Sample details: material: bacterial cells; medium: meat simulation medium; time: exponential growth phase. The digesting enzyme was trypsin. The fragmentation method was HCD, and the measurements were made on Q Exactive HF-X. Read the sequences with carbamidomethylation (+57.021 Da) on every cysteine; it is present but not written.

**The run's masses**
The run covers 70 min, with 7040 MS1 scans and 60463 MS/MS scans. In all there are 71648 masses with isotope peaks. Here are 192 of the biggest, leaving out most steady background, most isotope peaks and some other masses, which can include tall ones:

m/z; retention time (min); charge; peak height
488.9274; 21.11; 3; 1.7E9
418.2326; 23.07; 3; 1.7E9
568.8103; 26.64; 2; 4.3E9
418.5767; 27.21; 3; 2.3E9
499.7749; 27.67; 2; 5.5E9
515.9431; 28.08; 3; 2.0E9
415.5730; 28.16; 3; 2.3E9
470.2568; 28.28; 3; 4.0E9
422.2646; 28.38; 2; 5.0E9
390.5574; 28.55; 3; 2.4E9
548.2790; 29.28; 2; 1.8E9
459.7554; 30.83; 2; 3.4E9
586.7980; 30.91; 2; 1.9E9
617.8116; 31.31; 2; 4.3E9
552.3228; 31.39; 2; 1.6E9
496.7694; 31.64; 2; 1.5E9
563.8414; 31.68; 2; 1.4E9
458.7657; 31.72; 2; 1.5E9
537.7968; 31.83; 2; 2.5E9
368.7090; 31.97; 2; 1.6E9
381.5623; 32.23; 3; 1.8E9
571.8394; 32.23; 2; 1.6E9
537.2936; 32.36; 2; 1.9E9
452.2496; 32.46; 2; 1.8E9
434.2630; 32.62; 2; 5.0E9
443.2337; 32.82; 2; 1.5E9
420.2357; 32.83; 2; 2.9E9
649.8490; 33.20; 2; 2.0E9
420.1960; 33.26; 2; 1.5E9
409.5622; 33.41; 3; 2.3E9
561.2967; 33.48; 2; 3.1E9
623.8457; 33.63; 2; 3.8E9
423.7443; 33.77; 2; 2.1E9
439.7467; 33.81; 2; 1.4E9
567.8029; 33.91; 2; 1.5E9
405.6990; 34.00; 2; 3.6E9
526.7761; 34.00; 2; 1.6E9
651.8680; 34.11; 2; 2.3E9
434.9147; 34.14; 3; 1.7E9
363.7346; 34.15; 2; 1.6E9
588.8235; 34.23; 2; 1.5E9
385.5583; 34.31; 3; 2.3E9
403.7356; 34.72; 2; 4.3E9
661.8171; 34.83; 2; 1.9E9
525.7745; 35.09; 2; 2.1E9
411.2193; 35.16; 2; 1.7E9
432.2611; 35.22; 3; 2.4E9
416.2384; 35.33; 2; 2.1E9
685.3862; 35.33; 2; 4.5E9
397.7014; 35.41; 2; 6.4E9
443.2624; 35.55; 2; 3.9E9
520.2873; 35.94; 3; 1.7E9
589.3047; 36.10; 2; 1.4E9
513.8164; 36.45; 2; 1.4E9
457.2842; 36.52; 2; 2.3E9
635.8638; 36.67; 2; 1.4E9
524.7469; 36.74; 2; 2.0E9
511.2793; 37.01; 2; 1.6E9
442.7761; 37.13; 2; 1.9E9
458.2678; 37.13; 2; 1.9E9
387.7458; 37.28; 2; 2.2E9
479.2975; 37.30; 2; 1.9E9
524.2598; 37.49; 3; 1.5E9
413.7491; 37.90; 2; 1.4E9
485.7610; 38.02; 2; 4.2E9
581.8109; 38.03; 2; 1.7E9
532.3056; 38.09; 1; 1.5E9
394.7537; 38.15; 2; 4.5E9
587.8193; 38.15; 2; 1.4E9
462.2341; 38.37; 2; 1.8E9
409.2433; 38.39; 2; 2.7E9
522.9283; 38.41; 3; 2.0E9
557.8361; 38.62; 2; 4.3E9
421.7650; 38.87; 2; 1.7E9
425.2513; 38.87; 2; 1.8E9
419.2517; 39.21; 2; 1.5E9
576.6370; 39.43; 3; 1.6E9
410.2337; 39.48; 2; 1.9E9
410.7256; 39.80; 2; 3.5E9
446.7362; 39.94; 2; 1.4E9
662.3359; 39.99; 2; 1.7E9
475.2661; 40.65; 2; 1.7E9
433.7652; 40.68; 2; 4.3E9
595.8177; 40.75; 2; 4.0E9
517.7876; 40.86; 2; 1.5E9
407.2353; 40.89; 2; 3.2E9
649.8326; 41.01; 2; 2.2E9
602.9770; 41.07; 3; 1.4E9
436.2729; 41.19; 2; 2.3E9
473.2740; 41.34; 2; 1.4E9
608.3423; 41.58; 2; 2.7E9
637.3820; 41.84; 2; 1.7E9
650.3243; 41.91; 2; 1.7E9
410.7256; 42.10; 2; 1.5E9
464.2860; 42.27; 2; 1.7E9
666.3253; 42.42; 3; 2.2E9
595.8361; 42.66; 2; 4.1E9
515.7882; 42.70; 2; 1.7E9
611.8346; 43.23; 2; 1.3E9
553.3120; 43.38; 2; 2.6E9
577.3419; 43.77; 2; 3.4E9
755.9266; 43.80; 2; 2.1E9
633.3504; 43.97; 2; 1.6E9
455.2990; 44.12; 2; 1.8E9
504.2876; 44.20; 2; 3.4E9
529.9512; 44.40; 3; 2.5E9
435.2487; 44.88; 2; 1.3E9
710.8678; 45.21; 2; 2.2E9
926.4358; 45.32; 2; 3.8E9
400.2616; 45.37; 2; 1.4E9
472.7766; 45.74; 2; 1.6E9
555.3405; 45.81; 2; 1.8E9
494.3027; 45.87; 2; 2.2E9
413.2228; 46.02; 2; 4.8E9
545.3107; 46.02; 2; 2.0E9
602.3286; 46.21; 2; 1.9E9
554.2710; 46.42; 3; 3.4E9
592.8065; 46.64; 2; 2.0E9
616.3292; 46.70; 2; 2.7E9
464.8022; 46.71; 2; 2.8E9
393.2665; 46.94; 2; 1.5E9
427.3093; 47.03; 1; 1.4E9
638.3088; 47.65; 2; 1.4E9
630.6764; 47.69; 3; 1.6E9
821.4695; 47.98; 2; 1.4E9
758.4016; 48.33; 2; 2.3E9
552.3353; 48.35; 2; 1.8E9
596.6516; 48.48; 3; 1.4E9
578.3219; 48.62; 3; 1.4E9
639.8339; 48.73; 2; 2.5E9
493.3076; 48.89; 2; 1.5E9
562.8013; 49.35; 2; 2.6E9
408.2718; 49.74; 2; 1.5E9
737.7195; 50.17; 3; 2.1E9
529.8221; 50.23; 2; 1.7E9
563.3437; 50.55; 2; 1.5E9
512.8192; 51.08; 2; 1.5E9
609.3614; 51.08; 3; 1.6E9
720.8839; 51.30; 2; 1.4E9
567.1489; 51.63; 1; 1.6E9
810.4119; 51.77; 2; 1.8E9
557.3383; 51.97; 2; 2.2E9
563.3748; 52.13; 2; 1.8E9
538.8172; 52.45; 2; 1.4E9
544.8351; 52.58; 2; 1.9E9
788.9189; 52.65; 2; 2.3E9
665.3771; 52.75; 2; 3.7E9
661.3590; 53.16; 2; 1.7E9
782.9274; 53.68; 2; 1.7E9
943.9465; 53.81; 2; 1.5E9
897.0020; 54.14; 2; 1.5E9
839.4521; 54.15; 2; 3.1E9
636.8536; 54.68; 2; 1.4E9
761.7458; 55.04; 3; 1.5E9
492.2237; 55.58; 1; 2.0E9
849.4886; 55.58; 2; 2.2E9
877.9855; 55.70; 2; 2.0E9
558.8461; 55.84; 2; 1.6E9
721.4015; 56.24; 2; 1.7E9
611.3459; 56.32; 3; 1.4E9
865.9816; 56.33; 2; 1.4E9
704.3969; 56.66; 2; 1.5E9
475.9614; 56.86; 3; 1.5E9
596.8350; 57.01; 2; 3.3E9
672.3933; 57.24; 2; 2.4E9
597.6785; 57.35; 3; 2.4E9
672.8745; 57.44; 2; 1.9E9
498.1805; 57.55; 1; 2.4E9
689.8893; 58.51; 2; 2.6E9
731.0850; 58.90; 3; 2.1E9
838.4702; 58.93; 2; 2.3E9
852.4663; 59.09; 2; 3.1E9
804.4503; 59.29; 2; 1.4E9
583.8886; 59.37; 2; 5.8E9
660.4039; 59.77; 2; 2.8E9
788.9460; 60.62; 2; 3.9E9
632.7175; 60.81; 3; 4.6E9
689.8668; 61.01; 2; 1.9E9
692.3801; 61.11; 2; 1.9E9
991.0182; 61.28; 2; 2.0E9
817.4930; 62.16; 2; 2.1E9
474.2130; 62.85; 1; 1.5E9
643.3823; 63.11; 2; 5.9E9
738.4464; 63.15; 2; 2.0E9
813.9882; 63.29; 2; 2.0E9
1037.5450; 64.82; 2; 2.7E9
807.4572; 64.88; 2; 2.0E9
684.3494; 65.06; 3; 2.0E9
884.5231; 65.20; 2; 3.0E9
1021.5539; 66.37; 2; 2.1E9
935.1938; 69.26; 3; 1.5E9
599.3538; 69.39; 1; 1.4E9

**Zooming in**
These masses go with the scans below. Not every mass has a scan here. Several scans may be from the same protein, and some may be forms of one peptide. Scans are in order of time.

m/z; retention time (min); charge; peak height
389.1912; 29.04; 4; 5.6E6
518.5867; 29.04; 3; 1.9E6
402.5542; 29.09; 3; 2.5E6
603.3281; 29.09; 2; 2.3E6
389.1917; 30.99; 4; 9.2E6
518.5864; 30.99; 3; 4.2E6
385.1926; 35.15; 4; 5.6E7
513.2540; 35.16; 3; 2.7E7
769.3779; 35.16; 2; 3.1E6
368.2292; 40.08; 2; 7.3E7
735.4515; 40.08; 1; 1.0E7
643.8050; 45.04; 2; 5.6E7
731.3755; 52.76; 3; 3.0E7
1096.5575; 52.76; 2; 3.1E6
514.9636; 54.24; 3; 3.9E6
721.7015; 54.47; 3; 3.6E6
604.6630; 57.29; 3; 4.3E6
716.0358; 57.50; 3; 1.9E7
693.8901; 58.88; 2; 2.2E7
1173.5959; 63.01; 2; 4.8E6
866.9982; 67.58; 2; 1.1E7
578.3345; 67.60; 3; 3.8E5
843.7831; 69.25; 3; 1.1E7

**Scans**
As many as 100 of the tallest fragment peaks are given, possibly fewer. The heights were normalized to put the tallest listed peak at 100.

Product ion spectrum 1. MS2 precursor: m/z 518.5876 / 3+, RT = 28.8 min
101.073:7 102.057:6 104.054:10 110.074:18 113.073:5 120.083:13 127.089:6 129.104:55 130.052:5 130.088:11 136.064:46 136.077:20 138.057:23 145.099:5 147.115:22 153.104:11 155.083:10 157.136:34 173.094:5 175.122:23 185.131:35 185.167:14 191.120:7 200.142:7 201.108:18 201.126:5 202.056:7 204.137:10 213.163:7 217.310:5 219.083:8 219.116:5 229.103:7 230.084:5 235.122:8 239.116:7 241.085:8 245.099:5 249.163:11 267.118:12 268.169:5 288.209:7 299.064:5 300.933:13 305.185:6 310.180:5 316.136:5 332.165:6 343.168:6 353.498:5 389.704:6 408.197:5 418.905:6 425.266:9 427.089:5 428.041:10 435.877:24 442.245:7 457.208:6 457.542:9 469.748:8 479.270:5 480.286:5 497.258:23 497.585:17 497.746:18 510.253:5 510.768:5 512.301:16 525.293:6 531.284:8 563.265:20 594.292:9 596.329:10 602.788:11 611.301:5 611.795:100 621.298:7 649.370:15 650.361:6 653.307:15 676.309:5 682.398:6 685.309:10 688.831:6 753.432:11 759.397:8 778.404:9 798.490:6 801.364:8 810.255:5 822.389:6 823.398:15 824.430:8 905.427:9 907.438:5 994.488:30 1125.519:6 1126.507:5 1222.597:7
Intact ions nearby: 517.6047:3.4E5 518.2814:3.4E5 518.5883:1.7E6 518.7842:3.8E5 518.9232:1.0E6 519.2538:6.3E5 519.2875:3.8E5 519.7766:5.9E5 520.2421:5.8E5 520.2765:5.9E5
Plausible peptides:
  LAM(+15.99)PMSEEHSHLR 0.99
From: Phenylalanine--tRNA ligase beta subunit (pheT, A0A1D2L887)
Peak identities:
  611.795 y10^2+
  185.131 b2
  157.136 a2
  994.488 y8
  175.122 y1
  563.265 y9^2+
  110.074 imm. H
  497.746 y8^2+
  512.301 y4
  649.370 y5
  653.307 y11-64^2+
  602.788 y10-18^2+
  104.054 imm. M
  685.309 y11^2+
  457.542 y11^3+ 13C
  778.404 y6
  425.266 y3
  1222.597 y10
  288.209 y2
  102.057 imm. E
  1125.519 y9
  457.208 y11^3+
  332.165 b3
  389.704 y6^2+
  676.309 y11-18^2+
  408.197 y10^3+
  268.169 b3-64
  907.438 y7
  316.136 internal AM(+15.99)P

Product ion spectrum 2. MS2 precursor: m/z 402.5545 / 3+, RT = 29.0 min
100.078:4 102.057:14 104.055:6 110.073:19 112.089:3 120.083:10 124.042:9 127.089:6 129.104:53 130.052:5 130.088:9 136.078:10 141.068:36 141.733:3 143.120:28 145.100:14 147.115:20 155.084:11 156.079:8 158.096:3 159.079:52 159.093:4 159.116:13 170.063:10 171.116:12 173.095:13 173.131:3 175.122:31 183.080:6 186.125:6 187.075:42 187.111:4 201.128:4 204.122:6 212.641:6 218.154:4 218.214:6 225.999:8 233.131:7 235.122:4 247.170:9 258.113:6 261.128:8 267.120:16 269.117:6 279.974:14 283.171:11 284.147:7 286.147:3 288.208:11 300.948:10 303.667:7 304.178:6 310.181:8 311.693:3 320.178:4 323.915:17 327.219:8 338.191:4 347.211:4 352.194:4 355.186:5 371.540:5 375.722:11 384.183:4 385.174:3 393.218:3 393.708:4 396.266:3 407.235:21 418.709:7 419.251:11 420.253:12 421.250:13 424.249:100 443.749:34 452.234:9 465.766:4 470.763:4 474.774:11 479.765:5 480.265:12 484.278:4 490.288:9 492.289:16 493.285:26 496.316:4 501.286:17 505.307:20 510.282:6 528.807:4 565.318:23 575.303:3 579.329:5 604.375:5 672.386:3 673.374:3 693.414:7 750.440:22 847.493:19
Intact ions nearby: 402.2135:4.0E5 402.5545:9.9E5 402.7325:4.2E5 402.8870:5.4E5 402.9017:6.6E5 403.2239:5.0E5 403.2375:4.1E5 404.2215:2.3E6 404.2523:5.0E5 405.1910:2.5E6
Plausible peptides:
  GEATPGKLNYR 0.99
From: Phenylalanine--tRNA ligase beta subunit (pheT, A0A1D2L887)
Peak identities:
  424.249 y7^2+
  159.079 a2
  187.075 b2
  175.122 y1
  565.318 y4
  750.440 y6
  847.493 y7
  501.286 y9-18^2+
  102.057 imm. E
  375.722 y6^2+
  474.774 y8^2+
  136.078 imm. Y
  452.234 y3
  693.414 y5
  258.113 b3
  338.191 y2
  320.178 y2-18
  347.211 y5^2+
  465.766 y8-18^2+
  112.089 imm. R-17
  396.266 internal PGKL
  673.374 internal PGKLNY
  158.096 y1-17

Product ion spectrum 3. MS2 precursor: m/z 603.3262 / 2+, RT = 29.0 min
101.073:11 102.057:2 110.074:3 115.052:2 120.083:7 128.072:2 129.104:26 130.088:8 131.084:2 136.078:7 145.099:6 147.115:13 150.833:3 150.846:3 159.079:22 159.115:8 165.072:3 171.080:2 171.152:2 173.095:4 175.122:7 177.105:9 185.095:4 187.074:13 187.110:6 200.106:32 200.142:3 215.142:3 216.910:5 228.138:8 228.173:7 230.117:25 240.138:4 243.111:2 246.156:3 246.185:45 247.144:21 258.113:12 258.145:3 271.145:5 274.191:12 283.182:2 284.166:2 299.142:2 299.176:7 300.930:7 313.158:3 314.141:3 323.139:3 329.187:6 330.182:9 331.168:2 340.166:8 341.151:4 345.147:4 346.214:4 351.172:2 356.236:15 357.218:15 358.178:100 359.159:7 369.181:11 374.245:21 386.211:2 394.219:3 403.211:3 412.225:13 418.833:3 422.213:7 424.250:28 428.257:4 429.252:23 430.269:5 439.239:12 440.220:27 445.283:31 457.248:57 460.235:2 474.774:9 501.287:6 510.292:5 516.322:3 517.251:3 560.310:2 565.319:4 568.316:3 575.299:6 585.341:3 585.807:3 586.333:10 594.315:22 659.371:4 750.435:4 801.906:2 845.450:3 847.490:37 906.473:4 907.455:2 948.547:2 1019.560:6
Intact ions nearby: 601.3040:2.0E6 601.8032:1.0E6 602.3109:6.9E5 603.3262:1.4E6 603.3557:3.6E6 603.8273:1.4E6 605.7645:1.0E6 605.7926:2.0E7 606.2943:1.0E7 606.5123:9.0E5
The same neutral mass as scan 2, in a different charge state and at about the same time. Shared peaks include that scan's b2, b3, y1, y4, y6, y7, y7^2+ and y8^2+.
Plausible peptides:
  GEATPGKLNYR 0.99
From: Phenylalanine--tRNA ligase beta subunit (pheT, A0A1D2L887)
Peak identities:
  847.490 y7
  424.250 y7^2+
  230.117 a3
  159.079 a2
  594.315 precursor-18^2+
  356.236 internal KLN
  187.074 b2
  258.113 b3
  474.774 y8^2+
  359.159 b4
  136.078 imm. Y
  175.122 y1
  501.287 y9-18^2+
  510.292 y9^2+
  750.435 y6
  565.319 y4
  341.151 b4-18
  283.182 internal PGK
  102.057 imm. E
  948.547 y8
  331.168 a4

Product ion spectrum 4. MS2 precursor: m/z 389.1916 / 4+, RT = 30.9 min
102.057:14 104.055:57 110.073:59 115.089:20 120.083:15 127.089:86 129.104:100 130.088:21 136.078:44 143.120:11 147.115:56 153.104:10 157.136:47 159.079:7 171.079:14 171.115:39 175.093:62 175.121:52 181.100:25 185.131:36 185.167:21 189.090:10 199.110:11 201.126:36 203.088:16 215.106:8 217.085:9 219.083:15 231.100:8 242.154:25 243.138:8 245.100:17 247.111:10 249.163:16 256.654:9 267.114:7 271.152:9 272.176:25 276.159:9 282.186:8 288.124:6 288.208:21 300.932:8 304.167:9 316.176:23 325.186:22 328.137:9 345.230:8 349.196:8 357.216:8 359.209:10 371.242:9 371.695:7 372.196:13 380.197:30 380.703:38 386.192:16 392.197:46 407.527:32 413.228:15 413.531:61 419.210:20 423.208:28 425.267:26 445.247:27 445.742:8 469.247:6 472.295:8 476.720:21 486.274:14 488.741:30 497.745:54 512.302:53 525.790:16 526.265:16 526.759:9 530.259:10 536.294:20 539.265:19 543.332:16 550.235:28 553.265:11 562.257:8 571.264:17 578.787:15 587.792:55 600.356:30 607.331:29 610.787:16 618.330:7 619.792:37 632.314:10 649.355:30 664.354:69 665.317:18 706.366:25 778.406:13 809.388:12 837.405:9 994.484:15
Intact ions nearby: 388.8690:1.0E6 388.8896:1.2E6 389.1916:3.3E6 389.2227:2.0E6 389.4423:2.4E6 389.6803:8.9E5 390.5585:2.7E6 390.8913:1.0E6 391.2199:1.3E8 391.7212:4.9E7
Same neutral mass as scan 1, at another charge, but 2 min later. A modification may sit on another residue here, which would move the fragments between the two sites. Shared peaks include scan 1's b2, y1, y2, y3, y4, y6, y8 and y8^2+.
Plausible peptides:
  LAMPM(+15.99)SEEHSHLR 0.99
From: Phenylalanine--tRNA ligase beta subunit (pheT, A0A1D2L887)
Peak identities:
  413.531 y10^3+
  110.073 imm. H
  104.055 imm. M
  587.792 y10-64^2+
  497.745 y8^2+
  512.302 y4
  175.121 y1
  157.136 a2
  380.703 y6-18^2+
  619.792 y10^2+
  185.131 b2
  488.741 y8-18^2+
  425.267 y3
  316.176 y5-18^2+
  325.186 y5^2+
  288.208 y2
  539.265 y9-64^2+
  571.264 y9^2+
  610.787 y10-18^2+
  413.228 b4
  994.484 y8
  102.057 imm. E
  778.406 y6
  256.654 y4^2+
  562.257 y9-18^2+

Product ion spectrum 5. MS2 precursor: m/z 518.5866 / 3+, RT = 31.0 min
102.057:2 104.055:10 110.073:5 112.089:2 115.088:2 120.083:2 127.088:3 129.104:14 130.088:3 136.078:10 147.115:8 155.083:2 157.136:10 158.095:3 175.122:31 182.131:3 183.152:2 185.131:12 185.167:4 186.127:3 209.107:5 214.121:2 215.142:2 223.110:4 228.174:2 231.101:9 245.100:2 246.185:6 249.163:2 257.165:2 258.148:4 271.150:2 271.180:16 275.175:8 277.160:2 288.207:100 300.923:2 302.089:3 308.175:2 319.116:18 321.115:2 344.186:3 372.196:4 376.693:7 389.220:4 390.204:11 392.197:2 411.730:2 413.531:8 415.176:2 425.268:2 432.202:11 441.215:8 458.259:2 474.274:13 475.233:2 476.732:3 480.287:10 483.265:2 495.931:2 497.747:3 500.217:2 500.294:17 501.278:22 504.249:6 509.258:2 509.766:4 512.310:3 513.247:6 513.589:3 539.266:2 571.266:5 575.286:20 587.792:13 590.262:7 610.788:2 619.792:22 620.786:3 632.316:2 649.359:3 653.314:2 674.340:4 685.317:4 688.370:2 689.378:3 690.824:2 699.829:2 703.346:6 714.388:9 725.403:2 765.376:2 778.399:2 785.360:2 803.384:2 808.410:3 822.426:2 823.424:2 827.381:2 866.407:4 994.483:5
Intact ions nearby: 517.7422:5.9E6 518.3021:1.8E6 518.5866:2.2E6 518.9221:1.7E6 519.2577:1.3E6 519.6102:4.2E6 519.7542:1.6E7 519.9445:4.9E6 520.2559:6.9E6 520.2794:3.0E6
The same neutral mass as scan 4, in a different charge state and at about the same time. The peaks in common include scan 4's y2, y3, y6, y8, y8^2+, y9^2+, y10^2+ and y10^3+.
Plausible peptides:
  LAMPM(+15.99)SEEHSHLR 0.99
From: Phenylalanine--tRNA ligase beta subunit (pheT, A0A1D2L887)
Peak identities:
  288.207 y2
  175.122 y1
  619.792 y10^2+
  271.180 y2-17
  587.792 y10-64^2+
  185.131 b2
  157.136 a2
  104.055 imm. M
  413.531 y10^3+
  110.073 imm. H
  994.483 y8
  571.266 y9^2+
  685.317 y11^2+
  158.095 y1-17
  649.359 y5
  497.747 y8^2+
  102.057 imm. E
  610.788 y10-18^2+
  653.314 y11-64^2+
  112.089 imm. R-17
  778.399 y6
  539.266 y9-64^2+
  425.268 y3

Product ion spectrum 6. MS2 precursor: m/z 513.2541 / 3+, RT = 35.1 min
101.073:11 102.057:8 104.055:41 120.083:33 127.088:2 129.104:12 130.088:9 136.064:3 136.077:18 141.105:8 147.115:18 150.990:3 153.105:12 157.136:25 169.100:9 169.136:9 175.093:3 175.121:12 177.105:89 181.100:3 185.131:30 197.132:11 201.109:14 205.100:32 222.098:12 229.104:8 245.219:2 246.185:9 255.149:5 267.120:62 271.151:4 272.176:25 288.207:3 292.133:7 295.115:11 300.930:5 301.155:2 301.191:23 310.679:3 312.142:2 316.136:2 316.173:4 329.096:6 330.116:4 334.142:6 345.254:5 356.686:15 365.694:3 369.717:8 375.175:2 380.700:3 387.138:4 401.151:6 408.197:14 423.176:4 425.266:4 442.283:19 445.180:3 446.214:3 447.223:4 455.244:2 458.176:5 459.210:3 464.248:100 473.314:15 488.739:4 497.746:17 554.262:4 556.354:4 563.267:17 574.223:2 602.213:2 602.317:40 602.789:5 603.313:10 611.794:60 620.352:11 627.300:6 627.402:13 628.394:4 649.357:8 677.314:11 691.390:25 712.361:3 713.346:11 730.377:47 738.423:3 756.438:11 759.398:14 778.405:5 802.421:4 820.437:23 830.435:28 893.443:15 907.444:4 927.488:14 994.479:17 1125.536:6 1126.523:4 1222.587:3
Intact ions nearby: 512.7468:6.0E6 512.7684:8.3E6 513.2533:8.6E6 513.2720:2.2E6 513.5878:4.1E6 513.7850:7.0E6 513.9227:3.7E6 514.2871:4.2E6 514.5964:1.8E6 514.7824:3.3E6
Compared with scan 4, the neutral mass is about 16.00 Da lighter. Shared peaks include scan 4's b2, y1, y2, y3, y6, y8 and y8^2+. Shifted by that mass, divided by the ion's charge: that scan's y9^2+ to 563.267, y10^2+ to 611.794, y10^3+ to 408.197.
Plausible peptides:
  LAMPMSEEHSHLR 0.99
From: Phenylalanine--tRNA ligase beta subunit (pheT, A0A1D2L887)
Peak identities:
  611.794 y10^2+
  104.055 imm. M
  185.131 b2
  157.136 a2
  563.267 y9^2+
  497.746 y8^2+
  994.479 y8
  408.197 y10^3+
  175.121 y1
  677.314 y11^2+
  649.357 y5
  102.057 imm. E
  1125.536 y9
  602.789 y10-18^2+
  778.405 y6
  316.173 b3
  554.262 y9-18^2+
  425.266 y3
  907.444 y7
  488.739 y8-18^2+
  288.207 y2
  445.180 internal PMSE
  1222.587 y10
  380.700 y6-18^2+
  316.136 internal PMS
  574.223 internal PMSEE
Probable second peptide in the scan: MYQCGLPR (2+, m/z 512.75): y2 272.176, b2 295.115, b3 423.176, y4 442.283, y5 602.317, y6 730.377, y7 893.443

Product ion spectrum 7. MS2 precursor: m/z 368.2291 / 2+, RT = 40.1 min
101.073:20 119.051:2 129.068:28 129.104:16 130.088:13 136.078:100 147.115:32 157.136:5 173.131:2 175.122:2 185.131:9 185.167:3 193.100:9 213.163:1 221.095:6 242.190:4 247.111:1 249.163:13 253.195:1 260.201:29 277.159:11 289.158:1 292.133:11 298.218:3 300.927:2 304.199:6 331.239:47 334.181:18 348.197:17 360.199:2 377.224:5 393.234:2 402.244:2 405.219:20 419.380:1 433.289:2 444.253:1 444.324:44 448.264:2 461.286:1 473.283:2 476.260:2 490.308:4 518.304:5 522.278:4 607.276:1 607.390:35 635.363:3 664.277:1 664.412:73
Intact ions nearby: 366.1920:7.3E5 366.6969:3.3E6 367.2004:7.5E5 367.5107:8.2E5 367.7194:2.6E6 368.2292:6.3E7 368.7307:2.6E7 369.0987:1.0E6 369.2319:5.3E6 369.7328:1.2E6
Plausible peptides:
  AGYLALK 0.99
From: Phenylalanine--tRNA ligase beta subunit (pheT, A0A1D2L887)
Peak identities:
  136.078 imm. Y
  664.412 y6
  331.239 y3
  444.324 y4
  607.390 y5
  147.115 y1
  260.201 y2
  129.068 b2
  101.073 a2
  405.219 b4
  334.181 internal GYL
  348.197 internal YLA
  129.104 y1-18
  249.163 internal YL-28
  130.088 y1-17
  292.133 b3
  277.159 internal YL
  185.131 internal LA
  193.100 internal GY-28
  221.095 internal GY
  304.199 y5^2+
  377.224 a4
  157.136 internal LA-28
  242.190 y2-18
  298.218 internal LAL
  448.264 a5
  476.260 b5
  461.286 internal YLAL

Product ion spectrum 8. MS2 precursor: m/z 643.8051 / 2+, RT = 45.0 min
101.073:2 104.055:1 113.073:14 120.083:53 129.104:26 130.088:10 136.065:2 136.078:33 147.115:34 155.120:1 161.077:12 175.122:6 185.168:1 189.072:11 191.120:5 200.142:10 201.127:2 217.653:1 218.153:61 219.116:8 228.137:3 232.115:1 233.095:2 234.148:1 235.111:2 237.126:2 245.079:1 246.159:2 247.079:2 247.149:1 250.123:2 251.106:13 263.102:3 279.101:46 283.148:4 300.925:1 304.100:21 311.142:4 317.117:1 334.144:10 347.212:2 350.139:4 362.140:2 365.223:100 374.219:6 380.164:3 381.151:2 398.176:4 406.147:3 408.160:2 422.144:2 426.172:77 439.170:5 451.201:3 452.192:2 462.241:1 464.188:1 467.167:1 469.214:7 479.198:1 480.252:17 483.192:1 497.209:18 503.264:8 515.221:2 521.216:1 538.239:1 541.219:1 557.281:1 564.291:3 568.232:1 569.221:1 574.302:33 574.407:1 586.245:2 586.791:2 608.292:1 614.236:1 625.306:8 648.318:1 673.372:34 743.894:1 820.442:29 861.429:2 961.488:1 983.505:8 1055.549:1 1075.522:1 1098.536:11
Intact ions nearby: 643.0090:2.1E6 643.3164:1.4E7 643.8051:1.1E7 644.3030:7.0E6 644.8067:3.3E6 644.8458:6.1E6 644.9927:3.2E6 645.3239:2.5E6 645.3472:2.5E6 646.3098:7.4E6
Plausible peptides:
  GMDYFVAEQAR 0.99
From: Phenylalanine--tRNA ligase beta subunit (pheT, A0A1D2L887)
Peak identities:
  426.172 internal DYF
  120.083 imm. F
  673.372 y6
  574.302 y5
  136.078 imm. Y
  820.442 y7
  304.100 b3
  161.077 a2
  189.072 b2
  1098.536 y9
  983.505 y8
  503.264 y4
  374.219 y3
  175.122 y1
  439.170 a4
  246.159 y2
  586.245 a5
  101.073 imm. Q
  467.167 b4
  614.236 b5
  104.055 imm. M
  557.281 y5-17

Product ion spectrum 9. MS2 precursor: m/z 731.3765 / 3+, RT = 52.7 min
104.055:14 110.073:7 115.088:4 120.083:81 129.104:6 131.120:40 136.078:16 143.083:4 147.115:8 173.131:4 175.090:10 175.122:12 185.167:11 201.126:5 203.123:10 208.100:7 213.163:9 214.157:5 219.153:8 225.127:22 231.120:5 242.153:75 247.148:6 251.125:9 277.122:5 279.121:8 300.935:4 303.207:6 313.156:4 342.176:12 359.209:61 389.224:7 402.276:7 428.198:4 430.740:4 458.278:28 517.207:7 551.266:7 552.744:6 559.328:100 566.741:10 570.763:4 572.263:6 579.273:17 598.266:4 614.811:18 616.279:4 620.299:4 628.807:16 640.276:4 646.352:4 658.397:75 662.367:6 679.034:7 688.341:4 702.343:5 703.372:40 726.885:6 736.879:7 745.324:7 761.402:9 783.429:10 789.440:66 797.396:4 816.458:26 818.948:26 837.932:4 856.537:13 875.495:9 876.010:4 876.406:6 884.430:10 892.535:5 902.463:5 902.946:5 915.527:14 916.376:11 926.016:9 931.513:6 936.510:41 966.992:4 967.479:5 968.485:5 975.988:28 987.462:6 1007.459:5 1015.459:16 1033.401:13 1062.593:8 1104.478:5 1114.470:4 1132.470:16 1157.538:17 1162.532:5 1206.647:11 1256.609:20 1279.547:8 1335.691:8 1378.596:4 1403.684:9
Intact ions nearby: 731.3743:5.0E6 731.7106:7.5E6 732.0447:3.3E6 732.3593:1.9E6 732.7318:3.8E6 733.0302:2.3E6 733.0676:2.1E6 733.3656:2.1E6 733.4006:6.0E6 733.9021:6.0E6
Plausible peptides:
  LQFETTHEGNVFMVTVPSR 0.99
From: Phenylalanine--tRNA ligase beta subunit (pheT, A0A1D2L887)
Peak identities:
  559.328 y5
  120.083 imm. F
  658.397 y6
  242.153 b2
  789.440 y7
  359.209 y3
  936.510 y8
  975.988 y17^2+
  458.278 y4
  225.127 b2-17
  1256.609 b11
  579.273 b10^2+
  1157.538 b10
  628.807 b11^2+
  104.055 imm. M
  175.122 y1
  1206.647 y11
  203.123 internal MV-28
  1403.684 b12
  251.125 internal FM-28
  1335.691 y12
  279.121 internal FM
  219.153 internal VF-28
  110.073 imm. H
  389.224 b3
  736.879 y13^2+
  247.148 internal VF
  214.157 a2
  277.122 internal FE
  702.343 b12^2+
  201.126 internal VT
  231.120 internal MV
  967.479 y17-17^2+
  570.763 b10-17^2+
  620.299 b11-17^2+
  837.932 y15^2+
  173.131 internal VT-28
Probable second peptide in the scan: EEMERDENVFVLGEDVGVK (3+, m/z 732.03): y1 147.115, y3 303.207, y4 402.276, y6 646.352, y7 703.372, y8 816.458, y9 915.527, b8 1033.401, y10 1062.593, b9 1132.470, b10 1279.547

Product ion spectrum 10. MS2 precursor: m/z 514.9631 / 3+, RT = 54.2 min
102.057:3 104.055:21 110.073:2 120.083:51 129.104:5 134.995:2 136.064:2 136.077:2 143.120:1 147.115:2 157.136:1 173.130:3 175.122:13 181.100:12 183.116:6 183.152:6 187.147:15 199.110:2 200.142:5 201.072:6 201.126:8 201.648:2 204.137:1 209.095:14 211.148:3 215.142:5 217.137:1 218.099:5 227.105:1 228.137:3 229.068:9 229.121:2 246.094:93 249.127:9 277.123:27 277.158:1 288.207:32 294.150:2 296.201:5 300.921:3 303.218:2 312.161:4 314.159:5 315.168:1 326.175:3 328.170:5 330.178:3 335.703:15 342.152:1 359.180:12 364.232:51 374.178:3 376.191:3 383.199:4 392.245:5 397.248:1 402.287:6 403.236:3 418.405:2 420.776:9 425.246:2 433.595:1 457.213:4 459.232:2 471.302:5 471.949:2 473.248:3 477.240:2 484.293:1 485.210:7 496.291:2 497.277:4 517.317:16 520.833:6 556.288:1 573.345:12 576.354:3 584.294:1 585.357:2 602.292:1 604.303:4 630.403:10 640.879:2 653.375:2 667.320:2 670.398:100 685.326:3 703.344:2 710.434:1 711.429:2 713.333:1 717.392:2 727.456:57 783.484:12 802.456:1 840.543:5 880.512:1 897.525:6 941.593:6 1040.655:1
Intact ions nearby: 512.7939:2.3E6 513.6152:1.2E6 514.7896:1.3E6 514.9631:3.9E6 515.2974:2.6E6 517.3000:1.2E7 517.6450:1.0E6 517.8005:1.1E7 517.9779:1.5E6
Plausible peptides:
  EPFEVTLPLDVKR 0.99
From: Phenylalanine--tRNA ligase beta subunit (pheT, A0A1D2L887)
Peak identities:
  727.456 y6
  120.083 imm. F
  364.232 y6^2+
  517.317 y4
  209.095 b2-18
  175.122 y1
  630.403 y5
  420.776 y7^2+
  485.210 b4-18
  402.287 y3
  941.593 y8
  520.833 y9^2+
  840.543 y7
  471.302 y8^2+
  685.326 b6-18
  376.191 internal FEV
  576.354 y10-18^2+
  374.178 b3
  473.248 internal PFEV
  326.175 internal PLD
  102.057 a1
  303.218 y2
  201.648 y3^2+
  199.110 a2
  425.246 internal PLDV
  585.357 y10^2+
  703.344 b6
  471.949 y12^3+
  477.240 internal FEVT
  710.434 y6-17
  1040.655 y9
  227.105 b2
  602.292 b5
Probable second peptide in the scan: MNLPGLDLR (2+, m/z 514.79): b2 246.094, y2 288.207, b3 359.180, y3 403.236, y5 573.345, y6 670.398, y7 783.484, y8 897.525

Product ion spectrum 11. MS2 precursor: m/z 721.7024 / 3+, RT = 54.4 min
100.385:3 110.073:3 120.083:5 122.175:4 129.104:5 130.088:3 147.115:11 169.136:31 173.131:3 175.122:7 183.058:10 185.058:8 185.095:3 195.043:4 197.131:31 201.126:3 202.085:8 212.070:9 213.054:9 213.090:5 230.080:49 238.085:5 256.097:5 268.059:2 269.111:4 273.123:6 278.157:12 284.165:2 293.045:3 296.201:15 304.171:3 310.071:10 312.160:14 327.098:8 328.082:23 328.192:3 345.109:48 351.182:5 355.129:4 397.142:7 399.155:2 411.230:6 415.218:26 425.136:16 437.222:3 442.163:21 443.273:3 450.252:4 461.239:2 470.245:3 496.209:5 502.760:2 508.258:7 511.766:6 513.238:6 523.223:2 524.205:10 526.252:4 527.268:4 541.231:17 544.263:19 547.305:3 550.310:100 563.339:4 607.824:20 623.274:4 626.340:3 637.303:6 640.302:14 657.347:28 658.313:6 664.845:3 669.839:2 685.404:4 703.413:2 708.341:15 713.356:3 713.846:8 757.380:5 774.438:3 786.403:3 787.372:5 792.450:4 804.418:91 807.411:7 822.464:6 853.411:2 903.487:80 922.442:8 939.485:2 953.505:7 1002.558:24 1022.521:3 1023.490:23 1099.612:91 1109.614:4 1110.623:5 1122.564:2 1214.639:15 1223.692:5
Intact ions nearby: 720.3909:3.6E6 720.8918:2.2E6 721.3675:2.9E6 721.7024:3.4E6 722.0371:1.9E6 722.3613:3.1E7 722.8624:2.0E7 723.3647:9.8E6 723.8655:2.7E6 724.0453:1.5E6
Plausible peptides:
  VNHVLGTAM(+15.99)TVTDVAEAFDR picked at isotope +1 0.90
From: Phenylalanine--tRNA ligase beta subunit (pheT, A0A1D2L887)
Peak identities:
  1023.490 y9
  708.341 y6
  922.442 y8
  508.258 y4
  807.411 y7
  175.122 y1
  637.303 y5
  511.766 b10-18^2+
  273.123 y2-17
  120.083 imm. F
  351.182 b3
  450.252 b4
  563.339 b5
  792.450 b8
  1022.521 b10-18
  110.073 imm. H
  437.222 y3
  774.438 b8-18
  470.245 b9^2+
  1122.564 y10
  461.239 b9-18^2+
  939.485 b9

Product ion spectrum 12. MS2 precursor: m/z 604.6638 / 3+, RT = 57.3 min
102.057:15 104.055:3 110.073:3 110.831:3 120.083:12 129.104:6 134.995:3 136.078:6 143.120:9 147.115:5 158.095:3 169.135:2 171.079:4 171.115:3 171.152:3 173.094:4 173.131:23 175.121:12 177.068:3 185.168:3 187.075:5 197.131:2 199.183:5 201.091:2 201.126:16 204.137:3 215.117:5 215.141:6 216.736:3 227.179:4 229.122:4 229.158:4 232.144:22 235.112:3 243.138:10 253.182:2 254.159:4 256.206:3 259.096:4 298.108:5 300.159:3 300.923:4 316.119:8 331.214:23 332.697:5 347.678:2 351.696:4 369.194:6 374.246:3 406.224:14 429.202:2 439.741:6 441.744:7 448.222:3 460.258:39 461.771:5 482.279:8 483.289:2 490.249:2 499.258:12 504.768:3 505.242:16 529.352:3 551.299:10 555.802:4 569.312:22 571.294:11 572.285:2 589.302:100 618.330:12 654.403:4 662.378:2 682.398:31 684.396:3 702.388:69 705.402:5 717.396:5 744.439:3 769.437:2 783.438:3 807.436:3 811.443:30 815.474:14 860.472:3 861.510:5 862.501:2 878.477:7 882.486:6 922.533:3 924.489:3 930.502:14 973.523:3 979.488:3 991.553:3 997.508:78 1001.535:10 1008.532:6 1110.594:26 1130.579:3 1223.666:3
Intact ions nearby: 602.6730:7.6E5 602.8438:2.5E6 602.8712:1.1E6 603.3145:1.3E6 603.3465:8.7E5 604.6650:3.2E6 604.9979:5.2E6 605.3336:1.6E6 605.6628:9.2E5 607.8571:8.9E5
Plausible peptides:
  RPDISIEADLLEEVGR 0.99
From: Phenylalanine--tRNA ligase beta subunit (pheT, A0A1D2L887)
Peak identities:
  589.302 y5
  997.508 b9
  702.388 y6
  460.258 y4
  682.398 b6
  811.443 b7
  1110.594 b10
  331.214 y3
  173.131 internal IS-28
  569.312 b5
  232.144 y2
  201.126 internal IS
  102.057 imm. E
  930.502 y8
  406.224 b7^2+
  815.474 y7
  175.121 y1
  499.258 b9^2+
  571.294 y5-18
  551.299 b5-18
  243.138 internal IE
  1001.535 y9
  482.279 b4
  316.119 internal EAD
  441.744 b8^2+
  882.486 b8
  369.194 b3
  215.141 internal IE-28
  298.108 internal EAD-18
  199.183 internal LL-28
  187.075 internal AD
  215.117 y2-17
  332.697 b6-18^2+
  173.094 internal EA-28
  654.403 a6
  229.122 internal DI
  351.696 y6^2+
  555.802 b10^2+
  259.096 internal EE
  227.179 internal LL
  158.095 y1-17
  300.159 internal ADL
  1130.579 y10
  429.202 internal IEAD
  490.249 b9-18^2+
  201.091 internal EA

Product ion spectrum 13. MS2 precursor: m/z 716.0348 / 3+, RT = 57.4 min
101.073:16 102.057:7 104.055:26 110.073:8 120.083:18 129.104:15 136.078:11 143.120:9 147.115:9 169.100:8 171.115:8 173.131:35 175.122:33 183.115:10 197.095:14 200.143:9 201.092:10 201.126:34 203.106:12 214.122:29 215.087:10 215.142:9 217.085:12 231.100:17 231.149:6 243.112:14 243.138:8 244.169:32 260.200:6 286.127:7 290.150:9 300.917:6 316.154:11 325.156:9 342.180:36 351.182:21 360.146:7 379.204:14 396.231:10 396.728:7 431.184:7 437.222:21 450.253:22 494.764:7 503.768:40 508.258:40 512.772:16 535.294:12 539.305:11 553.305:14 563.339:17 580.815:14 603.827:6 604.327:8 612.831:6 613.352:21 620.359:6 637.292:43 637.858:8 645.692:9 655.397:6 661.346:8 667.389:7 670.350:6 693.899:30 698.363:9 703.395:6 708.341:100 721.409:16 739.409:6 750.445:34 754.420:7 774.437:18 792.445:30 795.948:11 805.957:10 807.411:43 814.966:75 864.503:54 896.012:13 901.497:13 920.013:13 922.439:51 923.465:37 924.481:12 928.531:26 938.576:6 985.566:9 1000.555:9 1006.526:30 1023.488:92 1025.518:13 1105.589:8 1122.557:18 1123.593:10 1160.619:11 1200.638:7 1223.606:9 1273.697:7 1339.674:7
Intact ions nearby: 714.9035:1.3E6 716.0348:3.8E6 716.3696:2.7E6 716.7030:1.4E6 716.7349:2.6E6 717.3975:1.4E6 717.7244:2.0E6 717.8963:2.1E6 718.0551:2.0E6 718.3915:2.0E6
Plausible peptides:
  VNHVLGTAMTVTDVAEAFDR 0.99
From: Phenylalanine--tRNA ligase beta subunit (pheT, A0A1D2L887)
Peak identities:
  708.341 y6
  1023.488 y9
  922.439 y8
  807.411 y7
  508.258 y4
  503.768 b10-18^2+
  173.131 internal TV-28
  201.126 internal TV
  175.122 y1
  792.445 b8
  1006.526 b10-18
  214.122 b2
  104.055 imm. M
  450.253 b4
  437.222 y3
  351.182 b3
  774.437 b8-18
  1122.557 y10
  120.083 imm. F
  563.339 b5
  721.409 b7
  512.772 b10^2+
  553.305 b11-18^2+
  197.095 b2-17
  217.085 internal TD
  316.154 internal VTD
  183.115 internal TV-18
  290.150 y2
  143.120 internal LG-28
  1223.606 y11
  661.346 b13-18^2+
  1105.589 b11-18
  110.073 imm. H
  171.115 internal LG
  604.327 b12-18^2+ 13C
  396.728 b8^2+
  1339.674 b13
  102.057 imm. E
  703.395 b7-18
  670.350 b13^2+
  620.359 b6
  612.831 b12^2+
  603.827 b12-18^2+

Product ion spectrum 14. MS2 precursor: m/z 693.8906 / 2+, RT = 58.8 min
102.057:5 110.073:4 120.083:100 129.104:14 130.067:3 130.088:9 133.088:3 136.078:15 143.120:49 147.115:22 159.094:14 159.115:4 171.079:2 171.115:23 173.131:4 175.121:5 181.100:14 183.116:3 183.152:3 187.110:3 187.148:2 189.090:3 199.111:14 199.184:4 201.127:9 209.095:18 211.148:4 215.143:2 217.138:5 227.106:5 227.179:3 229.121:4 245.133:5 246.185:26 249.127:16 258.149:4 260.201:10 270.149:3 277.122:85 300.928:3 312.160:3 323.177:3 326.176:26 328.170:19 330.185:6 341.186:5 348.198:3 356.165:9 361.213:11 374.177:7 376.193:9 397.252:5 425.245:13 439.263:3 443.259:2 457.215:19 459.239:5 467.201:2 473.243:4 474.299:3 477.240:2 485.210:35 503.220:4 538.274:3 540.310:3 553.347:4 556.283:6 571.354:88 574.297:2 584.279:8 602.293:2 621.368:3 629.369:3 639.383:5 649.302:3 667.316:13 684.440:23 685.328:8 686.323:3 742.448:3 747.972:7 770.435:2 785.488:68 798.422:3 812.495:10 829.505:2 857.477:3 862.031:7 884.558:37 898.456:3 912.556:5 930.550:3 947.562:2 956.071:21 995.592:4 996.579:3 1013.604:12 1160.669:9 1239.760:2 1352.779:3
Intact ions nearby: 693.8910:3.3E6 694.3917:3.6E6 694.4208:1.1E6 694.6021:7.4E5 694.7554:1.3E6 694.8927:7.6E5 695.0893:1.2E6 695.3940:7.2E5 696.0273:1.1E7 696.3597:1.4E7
Compared with scan 10, the neutral mass is about 156.10 Da lighter. Shared peaks include that scan's b2, b3 and b5. Shifted by that mass: scan 10's y2 to 147.115 (y1 here), y3 to 246.185 (y2 here), y4 to 361.213 (y3 here), y5 to 474.299 (y4 here), y6 to 571.354 (y5 here).
Plausible peptides:
  EPFEVTLPLDVK 0.99
From: Phenylalanine--tRNA ligase beta subunit (pheT, A0A1D2L887)
Peak identities:
  120.083 imm. F
  571.354 y5
  277.122 internal FE
  785.488 y7
  884.558 y8
  485.210 b4-18
  246.185 y2
  326.176 internal PLD
  684.440 y6
  147.115 y1
  209.095 b2-18
  249.127 internal FE-28
  129.104 y1-18
  199.111 a2
  425.245 internal PLDV
  1013.604 y9
  361.213 y3
  1160.669 y10
  356.165 b3-18
  376.193 internal FEV
  201.127 internal VT
  130.088 y1-17
  685.328 b6-18
  584.279 b5-18
  374.177 b3
  227.106 b2
  102.057 a1
  245.133 internal PF
  217.138 internal PF-28
  995.592 y9-18
  473.243 internal PFEV
  553.347 y5-18
  229.121 internal EV
  173.131 internal VT-28
  211.148 internal LP
  503.220 b4
  183.152 internal LP-28
  996.579 y9-17
  474.299 y4
  629.369 y11^2+
  798.422 b7-18
  439.263 internal LPLD
  183.116 internal VT-18
  187.148 internal TL-28
  215.143 internal TL
  443.259 internal EVTL
  477.240 internal FEVT
  574.297 a5
  602.293 b5

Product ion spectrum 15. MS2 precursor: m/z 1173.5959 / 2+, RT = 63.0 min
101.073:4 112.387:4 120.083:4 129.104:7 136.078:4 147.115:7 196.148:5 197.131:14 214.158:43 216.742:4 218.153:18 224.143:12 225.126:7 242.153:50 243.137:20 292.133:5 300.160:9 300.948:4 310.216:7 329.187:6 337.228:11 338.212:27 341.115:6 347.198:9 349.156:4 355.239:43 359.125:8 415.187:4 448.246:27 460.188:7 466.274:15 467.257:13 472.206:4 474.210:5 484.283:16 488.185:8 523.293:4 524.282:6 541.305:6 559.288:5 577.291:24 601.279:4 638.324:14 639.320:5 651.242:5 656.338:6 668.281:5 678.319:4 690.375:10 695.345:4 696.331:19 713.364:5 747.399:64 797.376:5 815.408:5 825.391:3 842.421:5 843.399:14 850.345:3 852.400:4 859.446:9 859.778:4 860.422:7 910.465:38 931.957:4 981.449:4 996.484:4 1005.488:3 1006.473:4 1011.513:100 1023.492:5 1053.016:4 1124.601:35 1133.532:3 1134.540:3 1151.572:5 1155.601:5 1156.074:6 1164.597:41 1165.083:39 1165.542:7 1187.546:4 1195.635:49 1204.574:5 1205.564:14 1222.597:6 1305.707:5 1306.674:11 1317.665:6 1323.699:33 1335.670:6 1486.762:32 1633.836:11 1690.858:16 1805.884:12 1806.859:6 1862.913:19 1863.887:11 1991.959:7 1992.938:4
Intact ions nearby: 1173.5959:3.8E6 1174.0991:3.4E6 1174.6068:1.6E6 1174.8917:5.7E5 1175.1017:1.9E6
Plausible peptides:
  QLLEGN(+0.98)GFYQAITYGLETEAK 0.99
From: Phenylalanine--tRNA ligase beta subunit (pheT, A0A1D2L887)
Peak identities:
  1011.513 y9
  747.399 y7
  242.153 b2
  1195.635 y11
  214.158 a2
  355.239 b3
  1164.597 precursor-18^2+
  1165.083 precursor-17^2+
  910.465 y8
  1124.601 y10
  1323.699 y12
  1486.762 y13
  448.246 y4
  338.212 b3-17
  577.291 y5
  243.137 internal LE
  1862.913 y17
  696.331 b7-17
  218.153 y2
  484.283 b4
  1690.858 y15
  466.274 b4-18
  1205.564 b11-17
  638.324 b6-18
  843.399 b8-17
  467.257 b4-17
  1805.884 y16
  224.143 b2-18
  1633.836 y14
  1306.674 y12-17
  337.228 b3-18
  690.375 y6
  300.160 internal LEG
  347.198 y3
  359.125 internal EGN(+0.98)G
  129.104 y1-18
  1991.959 y18
  860.422 b8
  147.115 y1
  225.126 b2-17
  541.305 b5
  1317.665 b12-18
  329.187 y3-18
  1335.670 b12
  1222.597 b11
  656.338 b6
  524.282 b5-17
  292.133 internal YQ
  1023.492 b9
  1204.574 b11-18
  842.421 b8-18
  931.957 y17^2+
  101.073 a1
  1053.016 y19^2+
  1006.473 b9-17
  523.293 b5-18
  415.187 internal LEGN(+0.98)
  120.083 imm. F
  695.345 b7-18
  996.484 y18^2+
  136.078 imm. Y
  1134.540 b10-18 13C
  1005.488 b9-18
  1133.532 b10-18

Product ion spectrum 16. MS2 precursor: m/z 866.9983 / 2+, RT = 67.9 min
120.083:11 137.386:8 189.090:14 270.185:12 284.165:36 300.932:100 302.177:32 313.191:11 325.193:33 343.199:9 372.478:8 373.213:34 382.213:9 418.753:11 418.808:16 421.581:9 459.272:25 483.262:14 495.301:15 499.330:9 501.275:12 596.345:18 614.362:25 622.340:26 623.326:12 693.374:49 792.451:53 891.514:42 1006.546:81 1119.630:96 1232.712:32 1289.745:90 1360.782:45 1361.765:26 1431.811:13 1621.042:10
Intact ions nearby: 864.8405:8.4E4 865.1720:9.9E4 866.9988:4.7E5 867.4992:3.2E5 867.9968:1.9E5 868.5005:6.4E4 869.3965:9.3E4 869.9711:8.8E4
Plausible peptides:
  TSLAAGLLDVVAYNVAR 0.99
From: Phenylalanine--tRNA ligase beta subunit (pheT, A0A1D2L887)
Peak identities:
  1119.630 y10
  1289.745 y12
  1006.546 y9
  792.451 y7
  693.374 y6
  1360.782 y13
  891.514 y8
  284.165 b3-18
  373.213 b4
  302.177 b3
  1232.712 y11
  622.340 y5
  614.362 b7
  459.272 y4
  596.345 b7-18
  483.262 b6-18
  189.090 b2
  1431.811 y14
  501.275 b6
  270.185 internal VVA
  313.191 internal LAAG

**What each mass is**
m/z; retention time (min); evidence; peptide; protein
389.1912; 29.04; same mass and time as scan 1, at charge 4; LAM(+15.99)PMSEEHSHLR; pheT
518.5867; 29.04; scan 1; LAM(+15.99)PMSEEHSHLR; pheT
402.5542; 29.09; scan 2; GEATPGKLNYR; pheT
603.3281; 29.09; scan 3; GEATPGKLNYR; pheT
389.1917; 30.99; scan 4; LAMPM(+15.99)SEEHSHLR; pheT
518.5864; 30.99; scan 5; LAMPM(+15.99)SEEHSHLR; pheT
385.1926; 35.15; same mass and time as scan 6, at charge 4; LAMPMSEEHSHLR; pheT
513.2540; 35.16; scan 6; LAMPMSEEHSHLR; pheT
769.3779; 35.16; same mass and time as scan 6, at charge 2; LAMPMSEEHSHLR; pheT
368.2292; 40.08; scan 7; AGYLALK; pheT
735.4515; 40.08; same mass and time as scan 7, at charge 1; AGYLALK; pheT
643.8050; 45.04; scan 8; GMDYFVAEQAR; pheT
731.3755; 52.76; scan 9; LQFETTHEGNVFMVTVPSR; pheT
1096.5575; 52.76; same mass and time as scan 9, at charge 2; LQFETTHEGNVFMVTVPSR; pheT
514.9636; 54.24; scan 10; EPFEVTLPLDVKR; pheT
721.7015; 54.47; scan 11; VNHVLGTAM(+15.99)TVTDVAEAFDR picked at isotope +1; pheT
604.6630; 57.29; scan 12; RPDISIEADLLEEVGR; pheT
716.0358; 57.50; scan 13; VNHVLGTAMTVTDVAEAFDR; pheT
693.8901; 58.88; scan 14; EPFEVTLPLDVK; pheT
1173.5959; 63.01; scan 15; QLLEGN(+0.98)GFYQAITYGLETEAK; pheT
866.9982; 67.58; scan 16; TSLAAGLLDVVAYNVAR; pheT
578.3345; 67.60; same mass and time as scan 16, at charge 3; TSLAAGLLDVVAYNVAR; pheT
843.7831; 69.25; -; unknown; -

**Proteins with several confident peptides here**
- Scans 1, 2, 3, 4, 5, 6, 7, 8, 9, 10, 11, 12, 13, 14, 15 and 16: 11 peptides of Phenylalanine--tRNA ligase beta subunit (pheT, A0A1D2L887). These scans cover residues 373-383, 409-476, 490-500, 509-536 and 543-572 of its 802 residues.